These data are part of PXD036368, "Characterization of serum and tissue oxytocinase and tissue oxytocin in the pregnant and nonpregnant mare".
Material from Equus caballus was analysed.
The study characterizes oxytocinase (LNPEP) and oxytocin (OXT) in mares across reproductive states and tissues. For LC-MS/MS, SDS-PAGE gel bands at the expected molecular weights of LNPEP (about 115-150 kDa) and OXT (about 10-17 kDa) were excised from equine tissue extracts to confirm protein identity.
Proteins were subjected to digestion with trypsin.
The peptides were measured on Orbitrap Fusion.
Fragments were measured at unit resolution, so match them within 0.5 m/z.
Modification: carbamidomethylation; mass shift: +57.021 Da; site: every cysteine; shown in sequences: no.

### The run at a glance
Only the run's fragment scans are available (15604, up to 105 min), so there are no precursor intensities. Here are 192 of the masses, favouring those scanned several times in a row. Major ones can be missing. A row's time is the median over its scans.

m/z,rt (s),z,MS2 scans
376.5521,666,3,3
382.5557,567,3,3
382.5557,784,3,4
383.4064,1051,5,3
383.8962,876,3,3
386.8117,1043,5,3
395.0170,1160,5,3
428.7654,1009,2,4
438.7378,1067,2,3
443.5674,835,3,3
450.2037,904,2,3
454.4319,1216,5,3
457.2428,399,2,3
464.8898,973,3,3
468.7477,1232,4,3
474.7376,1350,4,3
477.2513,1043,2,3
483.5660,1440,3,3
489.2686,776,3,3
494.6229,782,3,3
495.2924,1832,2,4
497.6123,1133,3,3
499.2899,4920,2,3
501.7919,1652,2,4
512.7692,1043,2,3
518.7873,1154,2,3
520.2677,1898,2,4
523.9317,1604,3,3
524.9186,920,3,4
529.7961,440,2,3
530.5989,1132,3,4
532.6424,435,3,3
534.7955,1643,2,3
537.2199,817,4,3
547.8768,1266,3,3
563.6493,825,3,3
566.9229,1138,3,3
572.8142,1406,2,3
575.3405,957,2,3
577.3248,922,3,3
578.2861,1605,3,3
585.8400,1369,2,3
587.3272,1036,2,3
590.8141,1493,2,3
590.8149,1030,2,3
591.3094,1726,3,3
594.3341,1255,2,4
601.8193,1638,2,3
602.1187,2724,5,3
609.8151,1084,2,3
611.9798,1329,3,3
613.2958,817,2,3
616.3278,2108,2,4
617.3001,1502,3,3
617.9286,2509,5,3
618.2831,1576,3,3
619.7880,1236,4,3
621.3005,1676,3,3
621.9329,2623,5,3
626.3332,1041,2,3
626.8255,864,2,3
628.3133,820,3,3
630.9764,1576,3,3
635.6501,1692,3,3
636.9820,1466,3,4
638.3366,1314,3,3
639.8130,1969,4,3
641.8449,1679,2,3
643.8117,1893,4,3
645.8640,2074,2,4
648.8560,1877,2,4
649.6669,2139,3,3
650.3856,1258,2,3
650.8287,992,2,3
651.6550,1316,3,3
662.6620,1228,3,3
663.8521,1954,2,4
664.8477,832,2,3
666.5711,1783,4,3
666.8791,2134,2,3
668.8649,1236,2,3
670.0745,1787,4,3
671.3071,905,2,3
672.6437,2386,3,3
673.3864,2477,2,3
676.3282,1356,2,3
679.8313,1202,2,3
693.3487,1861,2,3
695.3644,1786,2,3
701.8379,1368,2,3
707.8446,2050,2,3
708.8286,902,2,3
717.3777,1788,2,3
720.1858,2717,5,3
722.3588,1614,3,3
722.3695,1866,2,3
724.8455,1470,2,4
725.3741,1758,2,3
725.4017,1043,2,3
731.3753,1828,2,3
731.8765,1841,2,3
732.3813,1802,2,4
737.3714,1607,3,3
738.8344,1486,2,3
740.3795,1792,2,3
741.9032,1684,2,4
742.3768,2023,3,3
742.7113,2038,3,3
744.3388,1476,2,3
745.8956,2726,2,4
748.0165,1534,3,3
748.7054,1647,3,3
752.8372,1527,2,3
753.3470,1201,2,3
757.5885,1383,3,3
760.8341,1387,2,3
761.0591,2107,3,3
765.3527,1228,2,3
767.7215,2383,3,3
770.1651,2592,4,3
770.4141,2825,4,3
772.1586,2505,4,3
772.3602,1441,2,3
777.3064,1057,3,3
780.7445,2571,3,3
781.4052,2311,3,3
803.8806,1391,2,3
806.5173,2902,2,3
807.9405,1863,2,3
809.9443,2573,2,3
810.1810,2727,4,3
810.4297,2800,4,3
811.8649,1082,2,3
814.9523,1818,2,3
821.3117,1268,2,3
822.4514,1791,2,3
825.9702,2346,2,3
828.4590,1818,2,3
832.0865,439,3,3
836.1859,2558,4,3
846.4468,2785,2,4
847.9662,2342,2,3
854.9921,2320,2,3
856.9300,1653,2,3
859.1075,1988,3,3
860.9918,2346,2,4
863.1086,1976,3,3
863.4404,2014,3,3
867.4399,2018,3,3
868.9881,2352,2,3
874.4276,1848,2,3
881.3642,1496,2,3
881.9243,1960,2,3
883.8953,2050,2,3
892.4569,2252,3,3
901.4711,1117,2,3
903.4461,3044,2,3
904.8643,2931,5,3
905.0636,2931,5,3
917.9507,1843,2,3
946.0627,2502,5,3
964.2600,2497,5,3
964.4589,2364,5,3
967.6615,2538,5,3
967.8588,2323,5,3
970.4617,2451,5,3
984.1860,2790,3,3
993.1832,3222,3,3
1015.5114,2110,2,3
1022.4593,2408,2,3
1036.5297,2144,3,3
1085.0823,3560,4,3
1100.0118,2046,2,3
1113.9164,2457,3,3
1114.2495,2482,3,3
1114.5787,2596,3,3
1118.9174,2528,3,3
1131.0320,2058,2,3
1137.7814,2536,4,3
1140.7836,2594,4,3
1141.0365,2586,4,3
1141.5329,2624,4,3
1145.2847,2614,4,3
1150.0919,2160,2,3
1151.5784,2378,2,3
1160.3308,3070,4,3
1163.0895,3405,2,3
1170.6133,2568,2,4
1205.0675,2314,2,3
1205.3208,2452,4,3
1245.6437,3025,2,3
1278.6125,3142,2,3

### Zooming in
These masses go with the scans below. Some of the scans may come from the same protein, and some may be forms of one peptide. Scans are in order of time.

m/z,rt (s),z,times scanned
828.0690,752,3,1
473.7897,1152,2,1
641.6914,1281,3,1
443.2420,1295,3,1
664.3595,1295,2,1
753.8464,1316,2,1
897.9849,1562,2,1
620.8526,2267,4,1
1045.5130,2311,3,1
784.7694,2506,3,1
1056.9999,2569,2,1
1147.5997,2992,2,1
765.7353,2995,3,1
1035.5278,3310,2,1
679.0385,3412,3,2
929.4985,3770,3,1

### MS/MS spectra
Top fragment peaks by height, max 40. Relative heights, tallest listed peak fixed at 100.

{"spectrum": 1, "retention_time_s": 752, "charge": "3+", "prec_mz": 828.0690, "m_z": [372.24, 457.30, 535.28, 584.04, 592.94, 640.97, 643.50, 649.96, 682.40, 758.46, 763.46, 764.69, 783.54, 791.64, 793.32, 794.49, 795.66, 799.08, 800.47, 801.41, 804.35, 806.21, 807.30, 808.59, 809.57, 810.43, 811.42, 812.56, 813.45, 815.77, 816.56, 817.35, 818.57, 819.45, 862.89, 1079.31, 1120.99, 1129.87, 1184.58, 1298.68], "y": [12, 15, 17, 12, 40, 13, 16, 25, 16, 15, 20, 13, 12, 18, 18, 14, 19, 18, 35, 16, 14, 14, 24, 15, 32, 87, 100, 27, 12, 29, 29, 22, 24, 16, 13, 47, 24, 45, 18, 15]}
Peaks accounted for:
* 372.24 = y4
* 535.28 = y12-H2O++
* 592.94 = y13++
* 640.97 = b12-H2O++
* 643.50 = y14++
* 649.96 = b12++
* 682.40 = b7-H2O
* 758.46 = y8
* 799.08 = b15++
* 811.42 = y9-H2O
* 812.56 = y9-H2O iso1
* 818.57 = b16-H2O++
* 862.89 = b17++
* 1079.31 = y22++
* 1129.87 = y23++
* 1184.58 = y13
* 1298.68 = b12
First choice: SHTSEGTRLDITPNSGATGNNAGPK
Match probability: 0.90

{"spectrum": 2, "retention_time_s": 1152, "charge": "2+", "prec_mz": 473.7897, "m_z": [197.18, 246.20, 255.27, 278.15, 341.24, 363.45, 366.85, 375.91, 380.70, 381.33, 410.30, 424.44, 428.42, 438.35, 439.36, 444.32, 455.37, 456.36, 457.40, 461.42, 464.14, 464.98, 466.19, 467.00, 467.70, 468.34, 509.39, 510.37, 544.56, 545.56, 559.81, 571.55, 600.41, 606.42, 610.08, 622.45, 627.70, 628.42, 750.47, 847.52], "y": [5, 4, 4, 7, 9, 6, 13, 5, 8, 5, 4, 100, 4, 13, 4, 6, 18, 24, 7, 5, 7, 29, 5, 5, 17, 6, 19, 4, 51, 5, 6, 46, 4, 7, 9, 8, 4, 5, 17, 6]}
Peaks accounted for:
* 197.18 = b2
* 255.27 = y5++
* 341.24 = y3
* 375.91 = y7++
* 410.30 = a4
* 424.44 = y8++
* 438.35 = b4
* 439.36 = b4 iso1
* 464.98 = parent-H2O++
* 509.39 = y5
* 510.37 = y5 iso1
* 606.42 = b6
* 622.45 = y6
* 750.47 = y7
* 847.52 = y8
First choice: VPQLPAPPK
Match probability: 0.99

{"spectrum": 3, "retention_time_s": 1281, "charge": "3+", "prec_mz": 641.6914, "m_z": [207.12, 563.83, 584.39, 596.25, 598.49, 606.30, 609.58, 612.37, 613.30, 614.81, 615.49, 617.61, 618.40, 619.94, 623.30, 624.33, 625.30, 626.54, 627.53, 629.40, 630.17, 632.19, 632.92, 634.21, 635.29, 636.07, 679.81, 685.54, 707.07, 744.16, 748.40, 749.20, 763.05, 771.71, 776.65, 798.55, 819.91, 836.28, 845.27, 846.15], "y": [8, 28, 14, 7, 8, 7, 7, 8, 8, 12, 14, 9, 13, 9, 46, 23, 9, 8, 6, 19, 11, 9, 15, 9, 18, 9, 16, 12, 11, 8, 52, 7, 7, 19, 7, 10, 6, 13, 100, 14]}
Peaks accounted for:
* 207.12 = a2
* 584.39 = y5
* 618.40 = y15+++
* 619.94 = b10++
* 685.54 = y6
* 707.07 = y12++
* 771.71 = y13++
* 798.55 = y7
* 845.27 = y14++
First choice: AYFEKTQEQLTPLVKK
Match probability: 0.90

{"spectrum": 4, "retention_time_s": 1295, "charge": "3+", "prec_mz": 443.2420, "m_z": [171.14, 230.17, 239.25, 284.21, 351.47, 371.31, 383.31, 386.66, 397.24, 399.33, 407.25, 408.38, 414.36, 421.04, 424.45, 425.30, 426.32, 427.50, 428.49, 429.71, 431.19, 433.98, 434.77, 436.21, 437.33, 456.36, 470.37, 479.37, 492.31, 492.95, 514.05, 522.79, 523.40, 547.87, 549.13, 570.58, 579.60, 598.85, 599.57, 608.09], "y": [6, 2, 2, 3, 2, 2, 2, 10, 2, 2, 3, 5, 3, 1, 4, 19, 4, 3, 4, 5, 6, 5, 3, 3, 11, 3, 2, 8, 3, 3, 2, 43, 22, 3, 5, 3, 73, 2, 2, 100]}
Peaks accounted for:
* 171.14 = b2
* 284.21 = b3
* 386.66 = y10+++
* 429.71 = y7++
* 437.33 = parent-H2O+++
* 522.79 = y9++
* 547.87 = b10++
* 579.60 = y10++
* 608.09 = y11++
First choice: LGISVFSRPHQS
Match probability: 0.99

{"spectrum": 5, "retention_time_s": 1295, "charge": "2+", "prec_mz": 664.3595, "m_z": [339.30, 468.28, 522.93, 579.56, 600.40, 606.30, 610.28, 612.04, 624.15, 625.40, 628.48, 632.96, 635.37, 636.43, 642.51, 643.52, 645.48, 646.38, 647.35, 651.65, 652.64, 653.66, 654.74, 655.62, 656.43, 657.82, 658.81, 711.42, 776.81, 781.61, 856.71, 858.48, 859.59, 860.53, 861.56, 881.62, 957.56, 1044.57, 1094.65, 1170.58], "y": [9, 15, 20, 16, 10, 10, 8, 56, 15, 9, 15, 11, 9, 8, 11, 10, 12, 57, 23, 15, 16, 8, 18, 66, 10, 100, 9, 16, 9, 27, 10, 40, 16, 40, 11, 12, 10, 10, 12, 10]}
Peaks accounted for:
* 468.28 = y4
* 522.93 = y9++
* 579.56 = y10++
* 606.30 = y5-H2O
* 612.04 = b11++
* 655.62 = parent-H2O++
* 711.42 = y6
* 858.48 = y7
* 859.59 = y7 iso1
* 860.53 = b8
* 861.56 = b8 iso1
* 957.56 = y8 or b9
* 1044.57 = y9
* 1094.65 = b10
First choice: LGISVFSRPHQS
Match probability: 0.99

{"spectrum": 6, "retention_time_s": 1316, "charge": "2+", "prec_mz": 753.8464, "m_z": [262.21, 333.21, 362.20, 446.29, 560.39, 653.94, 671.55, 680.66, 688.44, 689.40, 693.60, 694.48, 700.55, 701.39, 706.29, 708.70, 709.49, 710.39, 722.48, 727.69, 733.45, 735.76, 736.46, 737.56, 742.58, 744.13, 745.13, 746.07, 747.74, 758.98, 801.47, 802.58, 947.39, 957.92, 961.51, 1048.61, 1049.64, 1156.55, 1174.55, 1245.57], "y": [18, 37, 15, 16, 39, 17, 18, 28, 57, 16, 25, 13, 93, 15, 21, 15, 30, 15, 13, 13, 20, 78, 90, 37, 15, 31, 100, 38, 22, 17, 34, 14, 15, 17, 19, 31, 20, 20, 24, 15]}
Peaks accounted for:
* 262.21 = y2
* 333.21 = y3
* 446.29 = y4
* 560.39 = y5
* 653.94 = y11++
* 688.44 = y6
* 689.40 = y6 iso1
* 706.29 = b6
* 745.13 = parent-H2O++
* 801.47 = y7
* 802.58 = y7 iso1
* 947.39 = b8
* 961.51 = y8
* 1048.61 = y9
* 1049.64 = y9 iso1
* 1156.55 = b10-H2O
* 1174.55 = b10
* 1245.57 = b11
First choice: Q(+0.98)AEESCLQNLASR
Match probability: 0.98

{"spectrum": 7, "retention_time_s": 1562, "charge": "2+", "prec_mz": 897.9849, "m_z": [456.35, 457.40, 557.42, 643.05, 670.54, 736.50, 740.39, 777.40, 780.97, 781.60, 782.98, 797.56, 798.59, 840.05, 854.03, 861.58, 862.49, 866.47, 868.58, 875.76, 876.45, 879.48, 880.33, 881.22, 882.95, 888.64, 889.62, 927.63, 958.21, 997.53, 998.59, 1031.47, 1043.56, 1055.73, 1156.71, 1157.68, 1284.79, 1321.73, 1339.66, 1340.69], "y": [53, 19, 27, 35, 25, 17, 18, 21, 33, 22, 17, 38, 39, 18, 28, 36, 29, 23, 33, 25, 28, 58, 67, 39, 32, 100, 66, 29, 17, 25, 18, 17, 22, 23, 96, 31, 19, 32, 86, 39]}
Compared with scan 3, the neutral mass is about 128.10 Da lighter. Moved by the same mass, divided by the ion's charge: that scan's y5 to 456.35 (y4 here), y6 to 557.42 (y5 here), y7 to 670.54 (y6 here), y12++ to 643.05 (y11++ here), y14++ to 780.97 (y13++ here).
Peaks accounted for:
* 456.35 = y4
* 457.40 = y4 iso1
* 557.42 = y5
* 643.05 = y11++
* 670.54 = y6
* 740.39 = b6
* 780.97 = y13++
* 798.59 = y7
* 868.58 = b7
* 927.63 = y8
* 997.53 = b8
* 998.59 = b8 iso1
* 1055.73 = y9
* 1156.71 = y10
* 1157.68 = y10 iso1
* 1284.79 = y11
* 1321.73 = b11-H2O
* 1339.66 = b11
* 1340.69 = b11 iso1
First choice: AYFEKTQEQLTPLVK
Match probability: 0.99

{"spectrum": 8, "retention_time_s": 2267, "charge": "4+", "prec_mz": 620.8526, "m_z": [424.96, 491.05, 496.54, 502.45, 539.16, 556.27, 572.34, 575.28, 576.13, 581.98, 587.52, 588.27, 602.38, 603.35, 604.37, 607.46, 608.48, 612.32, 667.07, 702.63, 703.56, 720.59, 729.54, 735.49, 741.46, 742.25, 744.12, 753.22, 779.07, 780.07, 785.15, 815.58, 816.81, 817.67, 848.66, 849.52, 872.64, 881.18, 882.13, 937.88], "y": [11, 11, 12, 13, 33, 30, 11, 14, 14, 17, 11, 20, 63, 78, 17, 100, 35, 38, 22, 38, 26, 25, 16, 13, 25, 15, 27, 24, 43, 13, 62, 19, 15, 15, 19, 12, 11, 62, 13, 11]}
Peaks accounted for:
* 424.96 = y7++
* 556.27 = y14+++
* 572.34 = b6
* 607.46 = y5
* 608.48 = y5 iso1
* 667.07 = b12++
* 702.63 = b13++
* 720.59 = y6
* 744.12 = b14-H2O++
* 753.22 = b14++
* 785.15 = y21+++
* 815.58 = b8
* 848.66 = y7
* 849.52 = y7 iso1
* 881.18 = b16++
* 937.88 = b17++
First choice: KGSLSVNEFKELATQQLPHLLK
Match probability: 0.99

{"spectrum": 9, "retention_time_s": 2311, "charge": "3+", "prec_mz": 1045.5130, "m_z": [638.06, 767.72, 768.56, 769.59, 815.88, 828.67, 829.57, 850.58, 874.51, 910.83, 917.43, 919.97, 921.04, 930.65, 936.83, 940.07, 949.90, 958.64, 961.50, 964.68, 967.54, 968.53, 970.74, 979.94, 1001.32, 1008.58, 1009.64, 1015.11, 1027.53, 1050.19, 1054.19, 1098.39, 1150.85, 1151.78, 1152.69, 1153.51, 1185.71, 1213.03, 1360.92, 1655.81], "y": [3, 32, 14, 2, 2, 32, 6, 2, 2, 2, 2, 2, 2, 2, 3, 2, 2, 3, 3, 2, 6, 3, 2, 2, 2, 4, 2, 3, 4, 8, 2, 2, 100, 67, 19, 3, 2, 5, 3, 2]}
Peaks accounted for: no ion series assigned
First choice: unassigned

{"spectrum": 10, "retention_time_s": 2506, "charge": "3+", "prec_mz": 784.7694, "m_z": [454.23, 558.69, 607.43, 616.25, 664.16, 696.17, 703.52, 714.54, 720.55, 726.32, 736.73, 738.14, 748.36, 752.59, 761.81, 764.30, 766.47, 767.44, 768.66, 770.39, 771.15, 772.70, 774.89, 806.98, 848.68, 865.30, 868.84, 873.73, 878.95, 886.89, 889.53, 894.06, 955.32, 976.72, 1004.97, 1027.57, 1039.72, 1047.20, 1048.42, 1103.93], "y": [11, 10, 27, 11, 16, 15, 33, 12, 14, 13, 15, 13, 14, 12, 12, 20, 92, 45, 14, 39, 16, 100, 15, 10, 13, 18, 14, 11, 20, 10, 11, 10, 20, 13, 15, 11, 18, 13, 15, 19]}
Compared with scan 8, the neutral mass is about 128.09 Da lighter. The peaks in common include scan 8's y5, y6 and y7. Shifted by that mass, divided by the ion's charge: scan 8's b17++ to 873.73 (b16++ here).
Peaks accounted for:
* 607.43 = y5
* 696.17 = y12++
* 703.52 = y6-NH3
* 720.55 = y6
* 848.68 = y7
* 873.73 = b16++
* 955.32 = y16++
* 976.72 = y8
* 1004.97 = y17++
* 1047.20 = b19++
* 1048.42 = y18++
* 1103.93 = b20++
First choice: GSLSVNEFKELATQQLPHLLK
Match probability: 0.99

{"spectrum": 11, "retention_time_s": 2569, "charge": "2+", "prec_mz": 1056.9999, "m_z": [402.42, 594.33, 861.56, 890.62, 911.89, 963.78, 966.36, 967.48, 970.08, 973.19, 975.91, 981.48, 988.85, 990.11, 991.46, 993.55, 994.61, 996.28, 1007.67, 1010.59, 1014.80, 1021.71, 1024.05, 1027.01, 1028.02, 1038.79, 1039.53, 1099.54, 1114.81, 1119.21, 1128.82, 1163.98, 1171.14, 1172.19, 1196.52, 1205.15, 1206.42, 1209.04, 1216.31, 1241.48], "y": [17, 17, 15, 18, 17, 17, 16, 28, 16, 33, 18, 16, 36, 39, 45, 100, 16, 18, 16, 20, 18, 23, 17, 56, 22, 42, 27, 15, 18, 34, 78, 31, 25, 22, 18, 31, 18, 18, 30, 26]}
Peaks accounted for:
* 402.42 = y4
* 991.46 = b9-NH3
* 1206.42 = y12
First choice: DSWNSGIM(+15.99)TVM(+15.99)SALSVAPSK
Match probability: 0.60

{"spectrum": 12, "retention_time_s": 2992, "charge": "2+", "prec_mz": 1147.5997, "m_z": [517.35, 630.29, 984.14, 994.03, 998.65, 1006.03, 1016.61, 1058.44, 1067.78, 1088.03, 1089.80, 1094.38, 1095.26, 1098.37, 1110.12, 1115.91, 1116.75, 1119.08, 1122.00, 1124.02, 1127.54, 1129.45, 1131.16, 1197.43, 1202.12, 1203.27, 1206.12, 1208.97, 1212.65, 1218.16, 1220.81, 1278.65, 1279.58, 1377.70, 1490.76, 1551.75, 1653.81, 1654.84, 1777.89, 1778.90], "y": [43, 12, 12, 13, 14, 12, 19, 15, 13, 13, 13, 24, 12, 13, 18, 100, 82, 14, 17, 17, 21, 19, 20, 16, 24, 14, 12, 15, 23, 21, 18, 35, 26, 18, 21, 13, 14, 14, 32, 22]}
Peaks accounted for:
* 517.35 = y5
* 630.29 = y6
* 998.65 = b11-H2O
* 1016.61 = b11
* 1110.12 = y21-H2O++
* 1119.08 = y21++
* 1278.65 = y11
* 1279.58 = y11 iso1
* 1377.70 = y12
* 1490.76 = y13
* 1551.75 = b15
* 1653.81 = y14
* 1654.84 = y14 iso1
* 1777.89 = b17
* 1778.90 = b17 iso1
First choice: GSVAGVAVYLVYDQELLGPSEK
Match probability: 0.90

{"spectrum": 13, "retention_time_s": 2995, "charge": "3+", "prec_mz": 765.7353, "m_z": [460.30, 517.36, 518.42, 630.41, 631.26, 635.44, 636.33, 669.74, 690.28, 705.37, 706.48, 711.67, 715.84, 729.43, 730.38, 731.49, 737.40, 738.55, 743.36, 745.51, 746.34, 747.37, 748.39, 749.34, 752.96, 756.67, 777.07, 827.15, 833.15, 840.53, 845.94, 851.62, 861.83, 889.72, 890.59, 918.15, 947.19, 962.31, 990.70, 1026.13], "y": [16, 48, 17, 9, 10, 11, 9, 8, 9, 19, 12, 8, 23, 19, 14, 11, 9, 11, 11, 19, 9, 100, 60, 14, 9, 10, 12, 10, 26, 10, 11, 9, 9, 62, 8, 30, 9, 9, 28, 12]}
Peaks accounted for:
* 460.30 = y4
* 517.36 = y5
* 518.42 = y5 iso1
* 630.41 = y6
* 743.36 = y7
* 833.15 = b16++
* 889.72 = b17++
* 918.15 = b18++
* 962.31 = y17++
* 990.70 = y18++
* 1026.13 = y19++
First choice: GSVAGVAVYLVYDQELLGPSEK as its M+1 isotope
Match probability: 0.90

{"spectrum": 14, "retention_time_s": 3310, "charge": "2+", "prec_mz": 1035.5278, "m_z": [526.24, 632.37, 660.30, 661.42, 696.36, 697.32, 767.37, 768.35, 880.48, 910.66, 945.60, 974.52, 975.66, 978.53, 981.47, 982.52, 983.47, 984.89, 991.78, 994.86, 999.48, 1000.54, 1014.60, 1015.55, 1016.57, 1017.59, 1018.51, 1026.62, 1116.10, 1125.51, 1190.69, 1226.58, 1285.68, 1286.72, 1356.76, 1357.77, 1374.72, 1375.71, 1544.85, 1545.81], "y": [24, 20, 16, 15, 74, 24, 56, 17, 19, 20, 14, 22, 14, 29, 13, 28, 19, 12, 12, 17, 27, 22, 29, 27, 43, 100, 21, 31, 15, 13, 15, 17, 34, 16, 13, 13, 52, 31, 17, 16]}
Peaks accounted for:
* 526.24 = y4
* 632.37 = a5
* 660.30 = b5
* 696.36 = y6
* 697.32 = y6 iso1
* 767.37 = y7
* 768.35 = y7 iso1
* 880.48 = y8
* 945.60 = b8
* 978.53 = y18++
* 981.47 = y9
* 1014.60 = b9-H2O
* 1026.62 = parent-H2O++
* 1125.51 = y11
* 1190.69 = b11
* 1226.58 = y12
* 1285.68 = b12-H2O
* 1356.76 = b13-H2O
* 1374.72 = b13
* 1375.71 = b13 iso1
* 1544.85 = b15
* 1545.81 = b15 iso1
First choice: NIWVFLATSGTLAGIM(+15.99)GM(+15.99)R
Match probability: 0.99

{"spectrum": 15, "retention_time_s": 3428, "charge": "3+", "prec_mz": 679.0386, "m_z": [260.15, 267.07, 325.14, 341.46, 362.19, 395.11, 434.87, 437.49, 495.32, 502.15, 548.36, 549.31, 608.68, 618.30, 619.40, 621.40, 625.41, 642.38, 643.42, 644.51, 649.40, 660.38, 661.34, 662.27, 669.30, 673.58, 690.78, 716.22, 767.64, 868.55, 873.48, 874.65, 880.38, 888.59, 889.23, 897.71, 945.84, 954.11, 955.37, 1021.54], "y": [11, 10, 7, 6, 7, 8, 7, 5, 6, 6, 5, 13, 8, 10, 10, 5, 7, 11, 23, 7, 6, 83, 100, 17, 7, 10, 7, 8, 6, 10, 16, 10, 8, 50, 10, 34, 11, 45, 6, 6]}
Peaks accounted for:
* 260.15 = y2
* 325.14 = y5++
* 395.11 = b4-H2O
* 434.87 = b8++
* 437.49 = y7++
* 625.41 = b11++
* 649.40 = y5
* 767.64 = b13++
* 868.55 = b8
* 873.48 = y7
* 874.65 = y7 iso1
* 888.59 = b15++
* 897.71 = y15++
* 954.11 = y16++
First choice: KIGNDLLNFFSHFIELK
Match probability: 0.99

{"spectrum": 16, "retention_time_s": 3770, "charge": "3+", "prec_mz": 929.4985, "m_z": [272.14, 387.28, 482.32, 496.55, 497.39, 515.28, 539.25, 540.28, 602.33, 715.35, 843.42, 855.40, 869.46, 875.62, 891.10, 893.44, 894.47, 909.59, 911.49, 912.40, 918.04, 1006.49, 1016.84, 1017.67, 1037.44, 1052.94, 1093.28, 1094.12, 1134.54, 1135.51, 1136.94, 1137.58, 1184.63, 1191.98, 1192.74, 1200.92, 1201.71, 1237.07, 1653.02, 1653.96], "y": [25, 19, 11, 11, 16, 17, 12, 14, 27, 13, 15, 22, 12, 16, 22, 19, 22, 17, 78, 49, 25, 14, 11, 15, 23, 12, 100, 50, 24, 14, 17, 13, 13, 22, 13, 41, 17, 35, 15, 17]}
Peaks accounted for:
* 272.14 = y2
* 387.28 = y3
* 515.28 = y4
* 539.25 = y9++
* 602.33 = y5
* 715.35 = y6
* 843.42 = y7
* 855.40 = b20++
* 875.62 = y17++
* 891.10 = b21++
* 1006.49 = y8
* 1016.84 = y20++
* 1052.94 = y21++
* 1093.28 = b24++
* 1134.54 = y10
* 1135.51 = y10 iso1
* 1136.94 = b25++
* 1184.63 = b13
* 1200.92 = b26++
* 1237.07 = y25++
* 1653.02 = b19
* 1653.96 = b19 iso1
First choice: AGSVPSLAAGLLFGGLAGLGAYQLSQDPR
Match probability: 0.99

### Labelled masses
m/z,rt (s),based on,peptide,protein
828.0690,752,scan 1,SHTSEGTRLDITPNSGATGNNAGPK,NDRG1
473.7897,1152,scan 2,VPQLPAPPK,MICOS13
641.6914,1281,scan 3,AYFEKTQEQLTPLVKK,APOA2
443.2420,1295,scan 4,LGISVFSRPHQS,Transmembrane protein 14C (A0A9L0SDW9)
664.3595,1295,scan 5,LGISVFSRPHQS,Transmembrane protein 14C (A0A9L0SDW9)
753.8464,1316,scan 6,Q(+0.98)AEESCLQNLASR,APOA2
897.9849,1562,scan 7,AYFEKTQEQLTPLVK,APOA2
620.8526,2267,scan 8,KGSLSVNEFKELATQQLPHLLK,S100A13
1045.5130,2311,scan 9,unknown,-
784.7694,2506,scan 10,GSLSVNEFKELATQQLPHLLK,S100A13
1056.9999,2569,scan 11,DSWNSGIM(+15.99)TVM(+15.99)SALSVAPSK (uncertain),"MICOS13, if the peptide is right"
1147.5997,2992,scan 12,GSVAGVAVYLVYDQELLGPSEK,MICOS13
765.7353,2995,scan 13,GSVAGVAVYLVYDQELLGPSEK as its M+1 isotope,MICOS13
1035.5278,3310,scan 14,NIWVFLATSGTLAGIM(+15.99)GM(+15.99)R,Transmembrane protein 14C (A0A9L0SDW9)
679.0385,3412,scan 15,KIGNDLLNFFSHFIELK,APOA2
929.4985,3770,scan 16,AGSVPSLAAGLLFGGLAGLGAYQLSQDPR,Transmembrane protein 14C (A0A9L0SDW9)

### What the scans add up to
- Scans 2, 12 and 13: 2 peptides of MICOS complex subunit MIC13 (MICOS13, F6R4Q2). These scans cover residues 33-54 and 85-93 of its 136 residues. Scan 11 may belong here too.
- Scans 3, 6, 7 and 15: 4 peptides of Apolipoprotein A-II (APOA2, P83704). These scans cover residues 1-13 and 40-71 of its 76 residues.
- Scans 4, 5, 14 and 16: 3 peptides of Transmembrane protein 14C (LOC100630350, A0A9L0SDW9). These scans cover residues 89-136 and 160-171 of its 171 residues.
- Scans 8 and 10: 2 peptides of Protein S100-A13 (S100A13, F6YZ13). These scans cover residues 170-191 of its 238 residues.